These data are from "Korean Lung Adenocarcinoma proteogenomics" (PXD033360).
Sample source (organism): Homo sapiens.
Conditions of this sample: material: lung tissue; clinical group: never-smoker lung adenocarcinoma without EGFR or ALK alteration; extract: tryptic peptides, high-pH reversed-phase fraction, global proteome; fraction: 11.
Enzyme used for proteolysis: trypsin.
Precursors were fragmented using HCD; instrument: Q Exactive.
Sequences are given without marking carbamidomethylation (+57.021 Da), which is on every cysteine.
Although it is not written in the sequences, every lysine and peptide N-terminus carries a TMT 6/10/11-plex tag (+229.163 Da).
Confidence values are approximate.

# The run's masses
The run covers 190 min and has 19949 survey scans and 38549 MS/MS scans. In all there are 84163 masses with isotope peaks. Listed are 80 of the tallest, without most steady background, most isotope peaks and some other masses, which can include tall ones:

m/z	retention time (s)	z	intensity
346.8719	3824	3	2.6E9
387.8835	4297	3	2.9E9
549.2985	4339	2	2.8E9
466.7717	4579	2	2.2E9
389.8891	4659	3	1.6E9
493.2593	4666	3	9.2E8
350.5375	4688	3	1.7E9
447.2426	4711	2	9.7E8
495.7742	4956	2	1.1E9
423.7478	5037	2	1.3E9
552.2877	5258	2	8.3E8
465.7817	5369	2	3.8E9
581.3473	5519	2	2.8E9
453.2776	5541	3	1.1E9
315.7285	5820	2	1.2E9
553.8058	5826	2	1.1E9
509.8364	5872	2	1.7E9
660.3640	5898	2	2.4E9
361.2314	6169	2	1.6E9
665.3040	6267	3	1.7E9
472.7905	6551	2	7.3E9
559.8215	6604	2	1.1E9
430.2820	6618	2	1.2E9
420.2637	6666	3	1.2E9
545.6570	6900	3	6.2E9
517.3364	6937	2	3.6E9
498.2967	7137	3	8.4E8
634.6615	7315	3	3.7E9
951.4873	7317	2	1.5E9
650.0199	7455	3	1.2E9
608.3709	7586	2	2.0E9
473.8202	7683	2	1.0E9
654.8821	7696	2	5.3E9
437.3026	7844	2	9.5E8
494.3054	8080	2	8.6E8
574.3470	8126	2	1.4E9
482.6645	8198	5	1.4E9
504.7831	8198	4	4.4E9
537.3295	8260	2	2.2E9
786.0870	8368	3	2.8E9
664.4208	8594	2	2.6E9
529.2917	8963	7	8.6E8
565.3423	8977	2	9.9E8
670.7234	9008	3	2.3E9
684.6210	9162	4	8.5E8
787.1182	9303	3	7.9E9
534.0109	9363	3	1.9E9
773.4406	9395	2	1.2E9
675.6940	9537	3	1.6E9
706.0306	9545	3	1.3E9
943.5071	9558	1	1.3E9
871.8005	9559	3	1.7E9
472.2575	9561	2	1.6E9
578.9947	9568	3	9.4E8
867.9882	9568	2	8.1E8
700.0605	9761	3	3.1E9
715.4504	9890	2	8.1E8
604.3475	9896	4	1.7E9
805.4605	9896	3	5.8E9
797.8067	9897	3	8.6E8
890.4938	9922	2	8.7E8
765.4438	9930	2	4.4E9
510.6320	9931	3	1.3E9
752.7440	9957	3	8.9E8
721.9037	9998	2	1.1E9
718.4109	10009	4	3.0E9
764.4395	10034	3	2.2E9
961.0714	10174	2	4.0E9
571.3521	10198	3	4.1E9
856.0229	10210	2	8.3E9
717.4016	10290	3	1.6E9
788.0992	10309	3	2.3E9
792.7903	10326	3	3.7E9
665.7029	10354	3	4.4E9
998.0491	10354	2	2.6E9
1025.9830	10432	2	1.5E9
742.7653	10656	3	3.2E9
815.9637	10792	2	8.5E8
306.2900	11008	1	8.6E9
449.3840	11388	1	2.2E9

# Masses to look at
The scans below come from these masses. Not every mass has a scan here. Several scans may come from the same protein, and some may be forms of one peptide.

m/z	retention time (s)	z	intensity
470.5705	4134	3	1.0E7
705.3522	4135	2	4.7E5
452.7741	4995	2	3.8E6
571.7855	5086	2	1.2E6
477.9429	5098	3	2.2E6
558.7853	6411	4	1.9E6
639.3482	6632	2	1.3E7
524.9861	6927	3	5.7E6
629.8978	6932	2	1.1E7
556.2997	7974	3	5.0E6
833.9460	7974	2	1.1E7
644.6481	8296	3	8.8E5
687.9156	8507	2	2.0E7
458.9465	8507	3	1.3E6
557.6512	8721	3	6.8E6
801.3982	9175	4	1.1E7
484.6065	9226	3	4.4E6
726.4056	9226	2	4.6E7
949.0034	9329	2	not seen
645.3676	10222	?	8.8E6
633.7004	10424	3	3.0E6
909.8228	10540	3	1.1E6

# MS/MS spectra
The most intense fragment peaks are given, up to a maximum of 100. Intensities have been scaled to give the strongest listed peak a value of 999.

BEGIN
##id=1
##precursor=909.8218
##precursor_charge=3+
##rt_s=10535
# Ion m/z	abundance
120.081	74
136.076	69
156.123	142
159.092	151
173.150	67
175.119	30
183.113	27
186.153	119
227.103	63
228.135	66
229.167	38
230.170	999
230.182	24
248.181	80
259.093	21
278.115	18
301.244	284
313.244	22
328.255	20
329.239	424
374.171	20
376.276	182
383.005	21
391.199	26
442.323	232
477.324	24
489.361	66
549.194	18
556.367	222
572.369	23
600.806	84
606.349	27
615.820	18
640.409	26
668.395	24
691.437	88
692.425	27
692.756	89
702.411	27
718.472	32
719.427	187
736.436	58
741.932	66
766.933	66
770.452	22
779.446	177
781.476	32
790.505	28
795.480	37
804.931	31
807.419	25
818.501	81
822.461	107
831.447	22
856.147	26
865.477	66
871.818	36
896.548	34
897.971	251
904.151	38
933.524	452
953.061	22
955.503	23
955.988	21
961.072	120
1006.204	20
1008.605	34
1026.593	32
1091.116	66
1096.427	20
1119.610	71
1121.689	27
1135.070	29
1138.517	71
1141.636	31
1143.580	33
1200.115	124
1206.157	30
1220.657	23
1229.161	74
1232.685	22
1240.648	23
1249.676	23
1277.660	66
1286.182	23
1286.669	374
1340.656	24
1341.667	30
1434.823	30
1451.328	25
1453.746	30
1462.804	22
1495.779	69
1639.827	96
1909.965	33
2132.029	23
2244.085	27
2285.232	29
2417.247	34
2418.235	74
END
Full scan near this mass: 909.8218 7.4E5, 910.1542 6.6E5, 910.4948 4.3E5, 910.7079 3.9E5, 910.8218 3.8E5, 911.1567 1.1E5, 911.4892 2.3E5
What each peak is: immonium Y = 136.08, immonium W = 159.09, tag ion = 230.17, a1+ = 301.24, b1+ = 329.24, internal-LNY = 391.20, b2+ = 442.32, b3+ = 556.37, a4+ = 691.44, b4-NH3+ = 702.41, b4+ = 719.43, a5+ = 790.51, b9++ = 795.48, y9++ = 804.93, b5+ = 818.50, y10++ = 897.97, parent-NH3+++ = 904.15, b6+ = 933.52, b7+ = 1119.61, y14-NH3++ = 1135.07, y7+ = 1138.52, y14++ = 1143.58, y15++ = 1200.12, b8+ = 1232.69, y8+ = 1495.78, y11+ = 1909.97
What it could be: {"VLNYVDWIKKEMEEED": "confident, 99%"}
Protein: Complement C1r subcomponent (C1R, P00736)

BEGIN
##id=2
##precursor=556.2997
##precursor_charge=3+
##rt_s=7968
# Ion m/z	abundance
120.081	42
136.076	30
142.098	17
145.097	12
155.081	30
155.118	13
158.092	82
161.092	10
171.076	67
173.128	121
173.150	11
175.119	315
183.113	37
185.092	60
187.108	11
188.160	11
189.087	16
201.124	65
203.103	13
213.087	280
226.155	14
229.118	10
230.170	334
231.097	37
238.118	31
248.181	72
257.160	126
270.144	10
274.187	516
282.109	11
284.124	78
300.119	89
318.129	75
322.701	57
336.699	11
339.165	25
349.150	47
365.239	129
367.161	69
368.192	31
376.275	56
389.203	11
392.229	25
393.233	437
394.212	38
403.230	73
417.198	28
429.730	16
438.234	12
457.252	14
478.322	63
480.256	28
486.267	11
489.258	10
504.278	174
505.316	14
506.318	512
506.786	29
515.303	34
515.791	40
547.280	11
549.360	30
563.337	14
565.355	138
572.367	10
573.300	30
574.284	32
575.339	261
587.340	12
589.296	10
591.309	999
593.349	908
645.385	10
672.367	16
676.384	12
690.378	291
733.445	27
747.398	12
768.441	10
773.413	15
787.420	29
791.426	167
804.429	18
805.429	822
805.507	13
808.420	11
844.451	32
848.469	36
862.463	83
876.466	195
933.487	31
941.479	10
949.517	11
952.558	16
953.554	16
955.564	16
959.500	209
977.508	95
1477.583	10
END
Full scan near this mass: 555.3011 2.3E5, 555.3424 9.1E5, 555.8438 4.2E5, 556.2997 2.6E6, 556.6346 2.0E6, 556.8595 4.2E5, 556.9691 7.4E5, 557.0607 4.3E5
What each peak is: immonium Y = 136.08, y1-NH3+ = 158.09, internal-ST-CO = 161.09, internal-ST-H2O = 171.08, internal-LS-CO = 173.13, y1+ = 175.12, internal-LS-H2O = 183.11, internal-SP = 185.09, internal-VS = 187.11, internal-ST = 189.09, internal-LS = 201.12, internal-TE-CO = 203.10, internal-PD = 213.09, internal-EV = 229.12, tag ion = 230.17, internal-TE = 231.10, y2-NH3+ = 257.16, y2+ = 274.19, internal-SPD-H2O = 282.11, internal-PDA = 284.12, internal-SPD = 300.12, internal-STE = 318.13, a1+ = 365.24, internal-TVST = 389.20, b1+ = 393.23, y3+ = 403.23, internal-VSTE = 417.20, a2+ = 478.32, y4-H2O+ = 486.27, y4+ = 504.28, b2+ = 506.32, a3+ = 565.36, y5-H2O+ = 573.30, y5-NH3+ = 574.28, b3-H2O+ = 575.34, y5+ = 591.31, b3+ = 593.35, y6-H2O+ = 672.37, y6+ = 690.38, y7-H2O+ = 773.41, b5-H2O+ = 787.42, y7+ = 791.43, b5+ = 805.43, y8-H2O+ = 844.45, a6+ = 848.47, y8+ = 862.46, b6+ = 876.47, a7+ = 949.52, b7-H2O+ = 959.50, b7+ = 977.51
What it could be: {"YLSPDATVSTEVR": "confident, 99%"}
Protein: Adipocyte enhancer-binding protein 1 (AEBP1, Q8IUX7)

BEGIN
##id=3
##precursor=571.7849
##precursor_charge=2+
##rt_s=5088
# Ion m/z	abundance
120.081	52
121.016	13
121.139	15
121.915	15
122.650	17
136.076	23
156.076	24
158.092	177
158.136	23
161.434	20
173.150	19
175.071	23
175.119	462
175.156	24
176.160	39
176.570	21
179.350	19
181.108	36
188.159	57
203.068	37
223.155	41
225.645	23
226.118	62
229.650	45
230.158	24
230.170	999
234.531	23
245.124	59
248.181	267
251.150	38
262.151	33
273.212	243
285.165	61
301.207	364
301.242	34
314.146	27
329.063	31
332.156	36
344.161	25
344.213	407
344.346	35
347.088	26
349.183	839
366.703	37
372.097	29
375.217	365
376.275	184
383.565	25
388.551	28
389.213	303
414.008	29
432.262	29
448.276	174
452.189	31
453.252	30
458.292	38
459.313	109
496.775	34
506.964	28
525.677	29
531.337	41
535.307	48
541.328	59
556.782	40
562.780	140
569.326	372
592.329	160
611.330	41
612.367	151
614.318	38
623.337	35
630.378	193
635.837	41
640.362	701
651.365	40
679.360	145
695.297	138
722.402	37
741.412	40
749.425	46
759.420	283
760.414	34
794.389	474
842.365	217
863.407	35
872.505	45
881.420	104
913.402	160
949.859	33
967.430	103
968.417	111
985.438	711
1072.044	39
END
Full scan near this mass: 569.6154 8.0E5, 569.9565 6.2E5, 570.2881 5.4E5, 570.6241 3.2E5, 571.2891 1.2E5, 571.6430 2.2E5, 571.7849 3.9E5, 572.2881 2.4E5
What each peak is: immonium F = 120.08, y1-NH3+ = 158.09, y1+ = 175.12, tag ion = 230.17, y2-NH3+ = 245.12, y2+ = 262.15, a1+ = 273.21, b1+ = 301.21, y3-NH3+ = 332.16, y3+ = 349.18, b2+ = 448.28, b3+ = 535.31, parent-H2O++ = 562.78, b4+ = 592.33, a5+ = 651.37, b5+ = 679.36, y7+ = 695.30, b6+ = 794.39, y8+ = 842.37, b7-H2O+ = 863.41, b7+ = 881.42
What it could be: {"AFSGSDSSR": "confident, 99%"}
Protein: Constitutive coactivator of PPAR-gamma-like protein 1 (FAM120A, Q9NZB2)

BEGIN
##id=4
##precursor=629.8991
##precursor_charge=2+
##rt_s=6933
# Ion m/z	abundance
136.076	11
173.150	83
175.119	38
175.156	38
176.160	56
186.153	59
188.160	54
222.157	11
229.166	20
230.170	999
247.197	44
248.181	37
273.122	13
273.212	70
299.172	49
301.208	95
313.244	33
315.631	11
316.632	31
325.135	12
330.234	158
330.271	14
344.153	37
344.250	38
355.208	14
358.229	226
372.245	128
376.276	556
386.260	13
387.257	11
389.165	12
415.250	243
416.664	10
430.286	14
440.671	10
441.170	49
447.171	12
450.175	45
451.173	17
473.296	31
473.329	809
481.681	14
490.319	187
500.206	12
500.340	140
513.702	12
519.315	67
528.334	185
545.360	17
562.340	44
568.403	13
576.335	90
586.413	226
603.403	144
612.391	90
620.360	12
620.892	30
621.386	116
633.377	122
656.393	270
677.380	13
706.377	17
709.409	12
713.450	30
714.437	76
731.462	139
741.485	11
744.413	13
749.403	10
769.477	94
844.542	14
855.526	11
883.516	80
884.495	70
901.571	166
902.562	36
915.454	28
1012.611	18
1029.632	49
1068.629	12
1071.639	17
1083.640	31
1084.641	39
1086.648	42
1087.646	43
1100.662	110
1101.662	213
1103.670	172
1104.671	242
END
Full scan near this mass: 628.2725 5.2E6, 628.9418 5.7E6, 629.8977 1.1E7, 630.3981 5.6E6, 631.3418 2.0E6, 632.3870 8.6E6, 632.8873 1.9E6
What each peak is: tag ion = 230.17, internal-GIQ = 299.17, a1+ = 330.23, b1+ = 358.23, y1+ = 376.28, a2+ = 387.26, b2+ = 415.25, y2-NH3+ = 473.30, y2+ = 490.32, a3+ = 500.34, b3+ = 528.33, y3+ = 603.40, parent-H2O++ = 620.89, parent-NH3++ = 621.39, b4+ = 656.39, y4-H2O+ = 713.45, y4-NH3+ = 714.44, y4+ = 731.46, a5+ = 741.49, b5+ = 769.48, y5+ = 844.54, a6+ = 855.53, b6+ = 883.52, y6+ = 901.57
What it could be: {"QGIQLNK": "confident, 99%"}
Protein: Actin nucleation-promoting factor WAS (WAS, P42768)

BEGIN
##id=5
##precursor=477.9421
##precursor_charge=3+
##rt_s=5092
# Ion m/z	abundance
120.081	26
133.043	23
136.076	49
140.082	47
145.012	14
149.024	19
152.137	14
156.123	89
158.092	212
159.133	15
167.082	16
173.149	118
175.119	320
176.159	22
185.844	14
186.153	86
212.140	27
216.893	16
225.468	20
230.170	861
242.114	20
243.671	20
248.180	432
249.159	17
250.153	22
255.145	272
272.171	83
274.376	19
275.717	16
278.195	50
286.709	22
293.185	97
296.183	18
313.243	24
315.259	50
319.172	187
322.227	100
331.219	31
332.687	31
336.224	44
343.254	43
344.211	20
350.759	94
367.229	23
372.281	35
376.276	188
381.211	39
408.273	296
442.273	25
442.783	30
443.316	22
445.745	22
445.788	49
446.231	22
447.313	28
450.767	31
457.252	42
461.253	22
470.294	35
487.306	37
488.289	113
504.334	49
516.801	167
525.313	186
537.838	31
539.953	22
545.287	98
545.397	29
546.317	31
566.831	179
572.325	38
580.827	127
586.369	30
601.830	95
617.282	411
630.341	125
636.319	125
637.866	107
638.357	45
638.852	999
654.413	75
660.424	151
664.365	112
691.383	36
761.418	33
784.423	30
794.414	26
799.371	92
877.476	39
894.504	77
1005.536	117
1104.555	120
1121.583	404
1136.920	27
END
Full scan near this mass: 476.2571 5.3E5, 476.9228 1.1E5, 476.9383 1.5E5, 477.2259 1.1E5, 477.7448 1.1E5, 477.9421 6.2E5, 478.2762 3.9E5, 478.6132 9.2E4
What each peak is: immonium C(cam) = 133.04, y1-NH3+ = 158.09, y1+ = 175.12, tag ion = 230.17, y2-NH3+ = 255.15, y2+ = 272.17, a1+ = 315.26, b1+ = 343.25, b2++ = 350.76, b3++ = 408.27, y4+ = 457.25, b4++ = 488.29, b5++ = 516.80, y7++ = 545.29, b6++ = 580.83, y5+ = 617.28
What it could be: {"IKDCGQPR": "confident, 99%"}
Protein: Complement C1r subcomponent (C1R, P00736)

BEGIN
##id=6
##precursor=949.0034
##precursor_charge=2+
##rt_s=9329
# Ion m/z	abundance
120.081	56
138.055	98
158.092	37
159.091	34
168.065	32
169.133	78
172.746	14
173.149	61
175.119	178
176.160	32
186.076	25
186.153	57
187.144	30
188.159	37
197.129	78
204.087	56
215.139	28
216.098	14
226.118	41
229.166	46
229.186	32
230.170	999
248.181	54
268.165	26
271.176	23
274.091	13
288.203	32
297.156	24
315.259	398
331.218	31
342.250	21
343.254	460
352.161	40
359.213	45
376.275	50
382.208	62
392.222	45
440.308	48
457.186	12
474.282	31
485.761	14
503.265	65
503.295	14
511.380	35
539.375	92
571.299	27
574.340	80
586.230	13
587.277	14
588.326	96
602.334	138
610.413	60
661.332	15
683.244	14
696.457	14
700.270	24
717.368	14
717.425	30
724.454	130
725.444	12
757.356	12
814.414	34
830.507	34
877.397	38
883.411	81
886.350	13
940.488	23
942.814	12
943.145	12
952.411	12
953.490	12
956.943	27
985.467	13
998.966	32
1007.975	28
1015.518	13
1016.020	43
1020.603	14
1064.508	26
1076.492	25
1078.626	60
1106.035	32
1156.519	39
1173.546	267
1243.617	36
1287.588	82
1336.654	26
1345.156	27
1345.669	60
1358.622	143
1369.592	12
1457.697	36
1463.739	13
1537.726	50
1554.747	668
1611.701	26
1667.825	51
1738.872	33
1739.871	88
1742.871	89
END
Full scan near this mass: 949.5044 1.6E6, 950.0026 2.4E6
What each peak is: y1-NH3+ = 158.09, immonium W = 159.09, internal-PV-CO = 169.13, y1+ = 175.12, internal-PV = 197.13, internal-PQ = 226.12, tag ion = 230.17, internal-PVA = 268.17, y2-NH3+ = 271.18, y2+ = 288.20, internal-PQA = 297.16, a1+ = 315.26, b1+ = 343.25, internal-PVAN = 382.21, b2+ = 440.31, internal-PQAC = 457.19, y3+ = 474.28, a3+ = 511.38, b3+ = 539.38, y4-NH3+ = 571.30, internal-PQACE = 586.23, y9++ = 587.28, y4+ = 588.33, b4+ = 610.41, a5+ = 696.46, internal-PQACEN = 700.27, y5+ = 717.37, b5+ = 724.45, y6+ = 877.40, parent-NH3++ = 940.49, b8+ = 1020.60, y8+ = 1076.49, y9-NH3+ = 1156.52, y9+ = 1173.55, y10+ = 1287.59, y11+ = 1358.62, y12+ = 1457.70, y13-NH3+ = 1537.73, y13+ = 1554.75
What it could be: {"LPVANPQACENWLR": "confident, 99%"}
Protein: Complement C1r subcomponent (C1R, P00736)

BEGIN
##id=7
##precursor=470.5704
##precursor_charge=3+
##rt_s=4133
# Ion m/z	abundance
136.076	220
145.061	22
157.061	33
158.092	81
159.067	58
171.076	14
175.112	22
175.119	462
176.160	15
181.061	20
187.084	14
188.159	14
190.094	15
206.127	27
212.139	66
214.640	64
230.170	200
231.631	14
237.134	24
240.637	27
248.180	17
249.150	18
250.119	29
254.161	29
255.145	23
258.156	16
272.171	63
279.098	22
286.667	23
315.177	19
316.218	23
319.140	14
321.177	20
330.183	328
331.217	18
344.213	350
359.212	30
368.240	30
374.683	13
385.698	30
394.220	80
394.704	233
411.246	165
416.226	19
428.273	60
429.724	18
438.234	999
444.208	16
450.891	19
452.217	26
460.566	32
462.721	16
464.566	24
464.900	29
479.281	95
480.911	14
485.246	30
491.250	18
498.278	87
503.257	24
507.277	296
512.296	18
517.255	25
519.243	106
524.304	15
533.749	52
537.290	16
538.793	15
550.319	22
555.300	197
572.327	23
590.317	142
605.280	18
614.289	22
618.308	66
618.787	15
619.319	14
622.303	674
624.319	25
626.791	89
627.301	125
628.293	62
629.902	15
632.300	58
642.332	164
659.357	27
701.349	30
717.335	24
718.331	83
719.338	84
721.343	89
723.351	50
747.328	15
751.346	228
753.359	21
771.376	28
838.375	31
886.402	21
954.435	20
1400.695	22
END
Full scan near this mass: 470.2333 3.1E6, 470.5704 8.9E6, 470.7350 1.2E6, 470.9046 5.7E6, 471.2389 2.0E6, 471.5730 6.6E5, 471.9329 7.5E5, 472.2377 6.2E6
What each peak is: immonium Y = 136.08, internal-SG = 145.06, y1-NH3+ = 158.09, y1+ = 175.12, y3-NH3++ = 206.13, y3++ = 214.64, tag ion = 230.17, y4-H2O++ = 249.15, internal-PR = 254.16, y4++ = 258.16, internal-YD = 279.10, y5++ = 286.67, a1+ = 316.22, y6-H2O++ = 321.18, y6++ = 330.18, y2+ = 331.22, b1+ = 344.21, y7-H2O++ = 385.70, y7++ = 394.70, y3-NH3+ = 411.25, y3+ = 428.27, y8++ = 452.22, parent-H2O+++ = 464.57, parent-NH3+++ = 464.90, a2+ = 479.28, y4-NH3+ = 498.28, b2+ = 507.28, y9++ = 533.75, y5-NH3+ = 555.30, y5+ = 572.33, b3-NH3+ = 605.28, b3+ = 622.30, y6-NH3+ = 642.33, y6+ = 659.36, a4+ = 723.35, b4+ = 751.35, y7-NH3+ = 771.38, b5+ = 838.38, y8-NH3+ = 886.40
What it could be: {"NYDESGSPRR": "confident, 99%"}
Protein: COP9 signalosome complex subunit 2 (COPS2, P61201)

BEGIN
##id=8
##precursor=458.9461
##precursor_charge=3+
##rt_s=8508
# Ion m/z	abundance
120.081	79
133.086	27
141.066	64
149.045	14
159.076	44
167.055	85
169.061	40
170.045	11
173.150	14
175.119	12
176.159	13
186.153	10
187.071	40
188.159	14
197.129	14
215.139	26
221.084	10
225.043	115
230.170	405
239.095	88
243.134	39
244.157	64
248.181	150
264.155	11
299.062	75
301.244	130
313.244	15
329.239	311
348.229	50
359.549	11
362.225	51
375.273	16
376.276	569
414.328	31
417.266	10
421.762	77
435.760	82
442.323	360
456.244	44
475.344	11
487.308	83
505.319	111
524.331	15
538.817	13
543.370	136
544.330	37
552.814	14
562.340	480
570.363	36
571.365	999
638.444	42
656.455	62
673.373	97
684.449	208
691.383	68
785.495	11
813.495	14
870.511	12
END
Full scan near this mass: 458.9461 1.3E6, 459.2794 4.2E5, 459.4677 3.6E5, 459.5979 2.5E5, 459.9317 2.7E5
What each peak is: internal-EG-CO = 159.08, internal-EG-H2O = 169.06, internal-EG = 187.07, internal-LE-CO = 215.14, tag ion = 230.17, internal-LE = 243.13, y2-H2O++ = 244.16, a1+ = 301.24, b1+ = 329.24, y1+ = 376.28, a2+ = 414.33, b2+ = 442.32, y2-H2O+ = 487.31, y2+ = 505.32, a3+ = 543.37, y3-H2O+ = 544.33, y3+ = 562.34, b3+ = 571.37, a4+ = 656.46, y4-H2O+ = 673.37, b4+ = 684.45, y4+ = 691.38, a5+ = 785.50, b5+ = 813.50, b6+ = 870.51
What it could be: {"VLELEGEK": "confident, 99%"}
Protein: COP9 signalosome complex subunit 2 (COPS2, P61201)

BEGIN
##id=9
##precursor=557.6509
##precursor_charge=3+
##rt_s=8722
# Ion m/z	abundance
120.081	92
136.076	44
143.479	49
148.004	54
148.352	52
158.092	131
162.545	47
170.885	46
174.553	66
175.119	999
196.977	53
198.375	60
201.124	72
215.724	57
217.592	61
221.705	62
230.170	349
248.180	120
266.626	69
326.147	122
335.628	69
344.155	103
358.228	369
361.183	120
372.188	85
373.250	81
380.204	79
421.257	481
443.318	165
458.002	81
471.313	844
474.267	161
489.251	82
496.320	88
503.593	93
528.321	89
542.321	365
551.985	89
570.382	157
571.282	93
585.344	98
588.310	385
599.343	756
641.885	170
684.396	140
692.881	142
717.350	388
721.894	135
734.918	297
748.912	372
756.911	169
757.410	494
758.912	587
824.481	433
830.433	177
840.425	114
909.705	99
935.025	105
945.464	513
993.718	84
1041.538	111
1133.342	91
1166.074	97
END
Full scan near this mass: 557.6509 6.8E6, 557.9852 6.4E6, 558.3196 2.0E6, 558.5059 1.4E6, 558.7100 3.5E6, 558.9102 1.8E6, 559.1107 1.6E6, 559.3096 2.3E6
What each peak is: y1-NH3+ = 158.09, y1+ = 175.12, tag ion = 230.17, y3-NH3+ = 344.16, b2+ = 358.23, y3+ = 361.18, b6++ = 421.26, a3+ = 443.32, b3+ = 471.31, y4+ = 474.27, b8++ = 542.32, b4+ = 570.38, y5-NH3+ = 571.28, y5+ = 588.31, b9++ = 599.34, b11++ = 684.40, y12++ = 692.88, y6+ = 717.35, b12++ = 748.91, b6-NH3+ = 824.48, y7+ = 830.43, y8+ = 945.46
What it could be: {"GAIVRDLENLGER": "confident, 99%"}
Protein: Small ribosomal subunit protein bS6m (MRPS6, P82932)

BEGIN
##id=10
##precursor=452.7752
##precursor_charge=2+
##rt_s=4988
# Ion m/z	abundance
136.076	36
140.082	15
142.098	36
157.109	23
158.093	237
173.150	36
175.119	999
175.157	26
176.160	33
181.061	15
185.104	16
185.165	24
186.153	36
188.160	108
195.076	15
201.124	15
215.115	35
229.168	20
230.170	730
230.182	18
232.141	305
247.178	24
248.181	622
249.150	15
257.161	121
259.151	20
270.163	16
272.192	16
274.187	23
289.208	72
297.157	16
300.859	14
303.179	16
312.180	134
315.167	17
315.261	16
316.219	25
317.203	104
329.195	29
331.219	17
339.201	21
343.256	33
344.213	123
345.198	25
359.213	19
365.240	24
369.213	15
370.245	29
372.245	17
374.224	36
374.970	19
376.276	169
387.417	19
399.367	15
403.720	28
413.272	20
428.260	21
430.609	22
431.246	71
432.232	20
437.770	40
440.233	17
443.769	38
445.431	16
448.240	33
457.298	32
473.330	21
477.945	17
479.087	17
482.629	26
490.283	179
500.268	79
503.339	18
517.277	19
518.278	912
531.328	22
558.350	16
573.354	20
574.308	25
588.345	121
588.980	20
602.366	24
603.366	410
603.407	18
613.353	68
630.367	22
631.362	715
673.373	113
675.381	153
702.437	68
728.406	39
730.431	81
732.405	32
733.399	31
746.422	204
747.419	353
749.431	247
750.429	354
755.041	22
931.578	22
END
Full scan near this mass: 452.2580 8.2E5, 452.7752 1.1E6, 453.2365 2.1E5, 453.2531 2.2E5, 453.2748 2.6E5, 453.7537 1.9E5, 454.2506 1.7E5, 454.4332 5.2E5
What each peak is: y1-H2O+ = 157.11, y1-NH3+ = 158.09, y1+ = 175.12, tag ion = 230.17, y2-NH3+ = 257.16, y2+ = 274.19, a1+ = 289.21, internal-GGSL = 315.17, b1+ = 317.20, y3-NH3+ = 370.25, b2+ = 374.22, b3+ = 431.25, parent-H2O++ = 443.77, a4+ = 490.28, b4-H2O+ = 500.27, b4+ = 518.28, y5+ = 531.33, y6+ = 588.35, a5+ = 603.37, b5-H2O+ = 613.35, b5+ = 631.36, a6+ = 702.44, b6+ = 730.43
What it could be: {"SGGSLVR": "possible, 50%", "SGGSIVR": "possible, 50%"}
The I/L forms fit the peaks equally well.
Protein: Epidermal growth factor receptor kinase substrate 8 (EPS8, Q12929) (or a close relative)

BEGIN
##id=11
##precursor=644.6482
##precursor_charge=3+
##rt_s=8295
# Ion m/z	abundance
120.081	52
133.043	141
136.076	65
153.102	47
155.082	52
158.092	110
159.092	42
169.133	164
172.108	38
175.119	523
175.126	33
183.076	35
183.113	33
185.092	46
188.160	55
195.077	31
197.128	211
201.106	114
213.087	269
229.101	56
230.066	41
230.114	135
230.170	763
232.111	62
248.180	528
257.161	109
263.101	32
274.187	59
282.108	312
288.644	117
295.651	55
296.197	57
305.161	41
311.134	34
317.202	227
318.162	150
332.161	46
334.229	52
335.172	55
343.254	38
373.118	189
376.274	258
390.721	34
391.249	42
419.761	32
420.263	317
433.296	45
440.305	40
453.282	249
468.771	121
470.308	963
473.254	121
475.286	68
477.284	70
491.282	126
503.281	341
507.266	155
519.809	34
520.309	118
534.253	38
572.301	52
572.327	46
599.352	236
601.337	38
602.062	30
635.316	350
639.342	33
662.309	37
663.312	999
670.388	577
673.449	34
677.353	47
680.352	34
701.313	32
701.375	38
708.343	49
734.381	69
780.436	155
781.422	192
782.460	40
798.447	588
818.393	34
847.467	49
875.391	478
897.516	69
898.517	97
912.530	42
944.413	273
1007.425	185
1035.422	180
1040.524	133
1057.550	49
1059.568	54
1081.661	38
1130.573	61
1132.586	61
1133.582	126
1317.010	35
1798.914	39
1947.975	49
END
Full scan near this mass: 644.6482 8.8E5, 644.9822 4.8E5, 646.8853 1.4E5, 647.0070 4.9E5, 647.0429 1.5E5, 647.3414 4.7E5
What each peak is: immonium C(cam) = 133.04, y1-NH3+ = 158.09, immonium W = 159.09, internal-PV-CO = 169.13, y1+ = 175.12, internal-PD-CO = 185.09, internal-PV = 197.13, internal-PD = 213.09, tag ion = 230.17, y2-NH3+ = 257.16, y2+ = 274.19, internal-PVV = 296.20, b1+ = 317.20, internal-CPD = 373.12, y7-H2O++ = 390.72, y4-NH3+ = 453.28, y4+ = 470.31, a2+ = 475.29, b2+ = 503.28, y5+ = 599.35, y11++ = 635.32, b3+ = 663.31, y6+ = 670.39, y7-H2O+ = 780.44, y7-NH3+ = 781.42, y7+ = 798.45, b5+ = 875.39, y8+ = 897.52, a6+ = 1007.43, b6+ = 1035.42, y9-NH3+ = 1040.52, y9+ = 1057.55
What it could be: {"SWCPDCVQAEPVVR": "confident, 99%"}
Protein: Thioredoxin domain-containing protein 17 (TXNDC17, Q9BRA2)

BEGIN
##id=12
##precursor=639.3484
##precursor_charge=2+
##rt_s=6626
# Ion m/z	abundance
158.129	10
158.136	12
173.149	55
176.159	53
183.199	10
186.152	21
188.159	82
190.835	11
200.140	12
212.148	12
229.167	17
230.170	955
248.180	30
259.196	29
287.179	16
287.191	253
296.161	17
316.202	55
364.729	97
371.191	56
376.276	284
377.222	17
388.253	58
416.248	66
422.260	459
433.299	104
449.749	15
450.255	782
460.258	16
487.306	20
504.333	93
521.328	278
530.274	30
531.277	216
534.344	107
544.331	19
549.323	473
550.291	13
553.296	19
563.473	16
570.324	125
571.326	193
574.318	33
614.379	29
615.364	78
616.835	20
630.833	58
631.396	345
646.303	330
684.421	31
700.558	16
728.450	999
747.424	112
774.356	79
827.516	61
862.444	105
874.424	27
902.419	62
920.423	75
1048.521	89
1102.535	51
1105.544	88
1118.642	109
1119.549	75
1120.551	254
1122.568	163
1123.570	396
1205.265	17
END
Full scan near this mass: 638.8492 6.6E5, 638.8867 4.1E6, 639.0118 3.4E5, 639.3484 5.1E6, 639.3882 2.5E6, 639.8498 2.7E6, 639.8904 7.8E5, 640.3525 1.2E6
What each peak is: none made
What it could be: no reliable match
Seems to contain ions of: GYVPPTGK (2+, m/z 638.89): y1+ = 376.28, y2+ = 433.30, b2+ = 450.26, y3+ = 534.34, b3+ = 549.32, y4+ = 631.40, y5+ = 728.45, y6+ = 827.52

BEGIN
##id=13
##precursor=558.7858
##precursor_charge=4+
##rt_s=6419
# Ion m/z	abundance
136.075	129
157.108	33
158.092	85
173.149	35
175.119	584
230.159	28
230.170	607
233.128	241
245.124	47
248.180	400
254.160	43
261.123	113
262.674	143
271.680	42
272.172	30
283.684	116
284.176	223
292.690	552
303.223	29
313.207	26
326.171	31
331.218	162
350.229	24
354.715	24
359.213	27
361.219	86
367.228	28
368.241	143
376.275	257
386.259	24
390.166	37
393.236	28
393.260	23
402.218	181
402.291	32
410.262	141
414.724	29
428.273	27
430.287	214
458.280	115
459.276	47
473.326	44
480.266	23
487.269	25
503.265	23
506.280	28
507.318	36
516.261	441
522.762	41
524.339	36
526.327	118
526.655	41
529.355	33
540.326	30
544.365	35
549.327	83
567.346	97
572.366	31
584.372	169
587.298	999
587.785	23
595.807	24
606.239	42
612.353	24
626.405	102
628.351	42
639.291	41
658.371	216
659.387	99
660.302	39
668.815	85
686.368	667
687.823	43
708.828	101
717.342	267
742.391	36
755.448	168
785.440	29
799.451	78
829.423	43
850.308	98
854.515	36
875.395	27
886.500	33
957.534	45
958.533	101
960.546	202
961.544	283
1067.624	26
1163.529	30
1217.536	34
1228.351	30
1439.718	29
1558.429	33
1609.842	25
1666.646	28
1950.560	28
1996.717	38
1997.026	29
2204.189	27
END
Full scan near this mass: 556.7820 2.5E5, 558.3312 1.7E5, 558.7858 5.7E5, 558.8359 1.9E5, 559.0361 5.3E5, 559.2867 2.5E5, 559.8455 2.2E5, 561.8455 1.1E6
What each peak is: immonium Y = 136.08, y1-H2O+ = 157.11, y1-NH3+ = 158.09, y1+ = 175.12, tag ion = 230.17, internal-PY-CO = 233.13, internal-PR = 254.16, internal-PY = 261.12, y4-NH3++ = 284.18, y4++ = 292.69, y2-H2O+ = 313.21, y2+ = 331.22, internal-PYE = 390.17, b2+ = 402.22, internal-PRR = 410.26, y6++ = 414.72, b3+ = 516.26, y8++ = 522.76, y4-NH3+ = 567.35, y4+ = 584.37, b4+ = 587.30, internal-PYETD = 606.24, a5+ = 658.37, y10-NH3++ = 660.30, y10++ = 668.82, b5+ = 686.37, y11-NH3++ = 708.83, y11++ = 717.34, b6+ = 799.45
What it could be: {"GDNAVIPYETDEDPRRR": "confident, 98%"}
Protein: Rho GTPase-activating protein 35 (ARHGAP35, Q9NRY4)

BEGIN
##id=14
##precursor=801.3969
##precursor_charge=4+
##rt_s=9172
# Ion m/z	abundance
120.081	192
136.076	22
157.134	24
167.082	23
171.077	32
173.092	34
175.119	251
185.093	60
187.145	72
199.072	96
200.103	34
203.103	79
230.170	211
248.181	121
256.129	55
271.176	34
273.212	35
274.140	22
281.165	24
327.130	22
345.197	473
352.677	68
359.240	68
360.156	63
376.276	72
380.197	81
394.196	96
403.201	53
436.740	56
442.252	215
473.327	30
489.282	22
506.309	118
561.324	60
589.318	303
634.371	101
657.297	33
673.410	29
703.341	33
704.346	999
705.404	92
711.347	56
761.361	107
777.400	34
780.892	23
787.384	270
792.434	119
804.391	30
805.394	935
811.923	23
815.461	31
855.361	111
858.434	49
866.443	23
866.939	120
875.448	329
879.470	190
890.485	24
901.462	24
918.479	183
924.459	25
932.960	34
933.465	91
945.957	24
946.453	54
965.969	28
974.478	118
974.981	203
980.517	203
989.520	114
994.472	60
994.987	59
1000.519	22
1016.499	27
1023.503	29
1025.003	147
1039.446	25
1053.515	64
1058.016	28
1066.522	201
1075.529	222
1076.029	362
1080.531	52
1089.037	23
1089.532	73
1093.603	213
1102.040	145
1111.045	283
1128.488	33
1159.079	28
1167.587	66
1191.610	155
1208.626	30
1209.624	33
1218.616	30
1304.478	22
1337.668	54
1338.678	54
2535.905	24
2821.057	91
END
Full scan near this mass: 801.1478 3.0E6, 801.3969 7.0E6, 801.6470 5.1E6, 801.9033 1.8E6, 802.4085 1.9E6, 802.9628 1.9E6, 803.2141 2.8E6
What each peak is: immonium F = 120.08, internal-AT = 173.09, y1+ = 175.12, internal-AQ = 200.10, tag ion = 230.17, y2-NH3+ = 271.18, b1+ = 345.20, y3+ = 359.24, internal-PFD = 360.16, b2+ = 442.25, y4-NH3+ = 489.28, y4+ = 506.31, a3+ = 561.32, b3+ = 589.32, y5+ = 634.37, b4+ = 704.35, y6+ = 705.40, a5+ = 777.40, b5-H2O+ = 787.38, y7+ = 792.43, b5+ = 805.39, y15-H2O++ = 866.44, y15-NH3++ = 866.94, y15++ = 875.45, y8+ = 879.47, a6+ = 890.49, b6+ = 918.48, y16++ = 932.96, y17-H2O++ = 974.48, y17-NH3++ = 974.98, y9+ = 980.52, b7+ = 989.52, y10+ = 1093.60, y11-NH3+ = 1191.61, y11+ = 1208.63, y11+ iso1 = 1209.62, y12+ = 1337.67, y12+ iso1 = 1338.68
What it could be: {"DPFDTLATM[+15.9949]TDQQREDITSSAQFALR": "confident, 99%"}
Protein: Zinc finger RNA-binding protein (ZFR, Q96KR1)

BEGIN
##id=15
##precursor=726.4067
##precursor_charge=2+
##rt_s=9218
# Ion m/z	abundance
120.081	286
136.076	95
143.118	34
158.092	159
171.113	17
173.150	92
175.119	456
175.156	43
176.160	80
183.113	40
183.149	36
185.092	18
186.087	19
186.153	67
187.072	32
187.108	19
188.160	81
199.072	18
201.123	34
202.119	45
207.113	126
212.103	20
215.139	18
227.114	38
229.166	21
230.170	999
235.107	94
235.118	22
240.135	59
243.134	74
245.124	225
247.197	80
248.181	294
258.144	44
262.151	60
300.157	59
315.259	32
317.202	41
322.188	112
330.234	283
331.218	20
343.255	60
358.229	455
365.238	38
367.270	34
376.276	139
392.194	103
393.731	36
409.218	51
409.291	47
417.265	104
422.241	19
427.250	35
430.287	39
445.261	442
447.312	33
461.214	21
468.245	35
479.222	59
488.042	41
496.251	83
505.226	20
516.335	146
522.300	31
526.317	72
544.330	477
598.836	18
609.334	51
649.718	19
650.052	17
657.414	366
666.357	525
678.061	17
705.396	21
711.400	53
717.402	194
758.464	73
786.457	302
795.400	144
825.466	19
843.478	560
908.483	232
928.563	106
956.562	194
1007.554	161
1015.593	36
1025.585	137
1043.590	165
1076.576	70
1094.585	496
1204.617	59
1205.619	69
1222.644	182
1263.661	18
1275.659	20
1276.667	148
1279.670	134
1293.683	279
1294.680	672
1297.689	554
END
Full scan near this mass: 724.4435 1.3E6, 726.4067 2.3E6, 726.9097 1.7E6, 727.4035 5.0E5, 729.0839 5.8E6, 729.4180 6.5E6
What each peak is: immonium F = 120.08, internal-GL-CO = 143.12, y1-NH3+ = 158.09, internal-GL = 171.11, y1+ = 175.12, internal-LS-H2O = 183.11, internal-EG = 187.07, internal-SV = 187.11, internal-LS = 201.12, internal-SF-CO = 207.11, internal-LE-CO = 215.14, tag ion = 230.17, internal-SF = 235.11, internal-GLS-H2O = 240.14, internal-LE = 243.13, y2-NH3+ = 245.12, internal-GLS = 258.14, y2+ = 262.15, internal-LEG = 300.16, a1+ = 330.23, b1+ = 358.23, y3-NH3+ = 392.19, y3+ = 409.22, a2+ = 417.27, b2-H2O+ = 427.25, b2+ = 445.26, y4-NH3+ = 479.22, y4+ = 496.25, a3+ = 516.34, b3-H2O+ = 526.32, b3+ = 544.33, y5+ = 609.33, b4+ = 657.41, y6+ = 666.36, parent-H2O++ = 717.40, a5+ = 758.46, b5+ = 786.46, y7+ = 795.40, b6-H2O+ = 825.47, b6+ = 843.48, y8+ = 908.48, a7+ = 928.56, b7+ = 956.56, y9+ = 1007.55, a8+ = 1015.59, b8-H2O+ = 1025.59, b8+ = 1043.59, y10-H2O+ = 1076.58, y10+ = 1094.59
What it could be: {"QSVLEGLSFSR": "confident, 99%"}
Protein: Constitutive coactivator of PPAR-gamma-like protein 1 (FAM120A, Q9NZB2)

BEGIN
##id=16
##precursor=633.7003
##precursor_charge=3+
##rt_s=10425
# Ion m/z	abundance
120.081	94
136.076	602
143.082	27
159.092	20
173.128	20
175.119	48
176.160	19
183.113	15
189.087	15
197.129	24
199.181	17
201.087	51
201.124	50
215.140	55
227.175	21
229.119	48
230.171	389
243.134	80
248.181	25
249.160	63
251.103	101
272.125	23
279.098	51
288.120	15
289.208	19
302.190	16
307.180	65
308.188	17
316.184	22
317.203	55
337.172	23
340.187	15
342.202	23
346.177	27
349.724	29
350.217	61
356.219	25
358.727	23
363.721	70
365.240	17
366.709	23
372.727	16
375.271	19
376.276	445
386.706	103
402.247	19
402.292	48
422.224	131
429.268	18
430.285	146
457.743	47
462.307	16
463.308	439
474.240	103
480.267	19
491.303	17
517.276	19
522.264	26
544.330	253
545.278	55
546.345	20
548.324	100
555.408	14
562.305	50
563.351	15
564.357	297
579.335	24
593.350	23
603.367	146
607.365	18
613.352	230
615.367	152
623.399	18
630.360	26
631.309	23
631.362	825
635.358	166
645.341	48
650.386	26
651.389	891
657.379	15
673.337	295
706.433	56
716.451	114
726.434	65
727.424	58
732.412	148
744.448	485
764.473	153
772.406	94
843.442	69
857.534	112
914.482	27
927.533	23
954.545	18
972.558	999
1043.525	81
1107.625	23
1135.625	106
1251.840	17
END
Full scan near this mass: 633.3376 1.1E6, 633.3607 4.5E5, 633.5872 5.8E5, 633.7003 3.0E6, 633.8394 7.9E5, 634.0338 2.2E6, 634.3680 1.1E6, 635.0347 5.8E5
What each peak is: immonium Y = 136.08, internal-SI-CO = 173.13, internal-SI-H2O = 183.11, internal-ST = 189.09, internal-IL-CO = 199.18, internal-SI = 201.12, internal-IL = 227.18, internal-LD = 229.12, tag ion = 230.17, internal-DY-CO = 251.10, internal-DY = 279.10, a1+ = 289.21, b1+ = 317.20, internal-ILD = 342.20, y1+ = 376.28, a2+ = 402.29, b2+ = 430.29, y2+ = 463.31, b3+ = 544.33, y3-H2O+ = 546.35, y3+ = 564.36, a4+ = 603.37, b4-H2O+ = 613.35, b4+ = 631.36, y4+ = 651.39, a5+ = 716.45, b5-H2O+ = 726.43, b5-NH3+ = 727.42, b5+ = 744.45, y5+ = 764.47, b6+ = 857.53, y6+ = 927.53, b7-H2O+ = 954.55, b7+ = 972.56, a8+ = 1107.63, b8+ = 1135.63
What it could be: {"SINSILDYISTSK": "confident, 99%"}
Protein: COP9 signalosome complex subunit 2 (COPS2, P61201)
Probably co-isolated: EDAQVAAEILEIADTPSGDK (4+, m/z 633.34): b2+ = 474.24, y2+ = 491.30, b3+ = 545.28, y3+ = 548.32, y4+ = 635.36, b4+ = 673.34, y5+ = 732.41, b5+ = 772.41, b6+ = 843.44, b7+ = 914.48, b8+ = 1043.53

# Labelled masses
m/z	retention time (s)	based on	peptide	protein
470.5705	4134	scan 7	NYDESGSPRR	COPS2
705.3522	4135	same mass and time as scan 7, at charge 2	NYDESGSPRR	COPS2
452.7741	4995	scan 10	SGGSLVR (I or L uncertain)	EPS8 (or a close relative)
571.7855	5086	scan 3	AFSGSDSSR	FAM120A
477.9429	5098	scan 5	IKDCGQPR	C1R
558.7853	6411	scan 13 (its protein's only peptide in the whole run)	GDNAVIPYETDEDPRRR	ARHGAP35 (rests on one peptide)
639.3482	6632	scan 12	unassigned	-
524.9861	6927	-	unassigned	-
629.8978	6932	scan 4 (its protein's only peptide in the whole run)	QGIQLNK	WAS (rests on one peptide)
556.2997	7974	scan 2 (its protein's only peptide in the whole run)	YLSPDATVSTEVR	AEBP1 (rests on one peptide)
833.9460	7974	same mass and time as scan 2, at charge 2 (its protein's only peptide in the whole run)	YLSPDATVSTEVR	AEBP1 (rests on one peptide)
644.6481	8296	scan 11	SWCPDCVQAEPVVR	TXNDC17
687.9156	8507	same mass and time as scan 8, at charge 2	VLELEGEK	COPS2
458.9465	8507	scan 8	VLELEGEK	COPS2
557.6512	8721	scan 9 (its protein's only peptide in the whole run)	GAIVRDLENLGER	MRPS6 (rests on one peptide)
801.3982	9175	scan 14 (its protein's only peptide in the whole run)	DPFDTLATM[+15.9949]TDQQREDITSSAQFALR	ZFR (rests on one peptide)
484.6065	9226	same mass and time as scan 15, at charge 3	QSVLEGLSFSR	FAM120A
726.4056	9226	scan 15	QSVLEGLSFSR	FAM120A
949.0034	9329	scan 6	LPVANPQACENWLR	C1R
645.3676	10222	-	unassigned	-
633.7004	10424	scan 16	SINSILDYISTSK	COPS2
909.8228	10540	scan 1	VLNYVDWIKKEMEEED	C1R

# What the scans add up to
- Scans 1, 5 and 6: 3 peptides of Complement C1r subcomponent (C1R, P00736). These scans cover residues 373-380, 612-625 and 690-705 of its 705 residues.
- Scans 3 and 15: 2 peptides of Constitutive coactivator of PPAR-gamma-like protein 1 (FAM120A, Q9NZB2). These scans cover residues 840-850 and 921-929 of its 1118 residues.
- Scans 7, 8 and 16: 3 peptides of COP9 signalosome complex subunit 2 (COPS2, P61201). These scans cover residues 57-64, 111-123 and 264-273 of its 443 residues.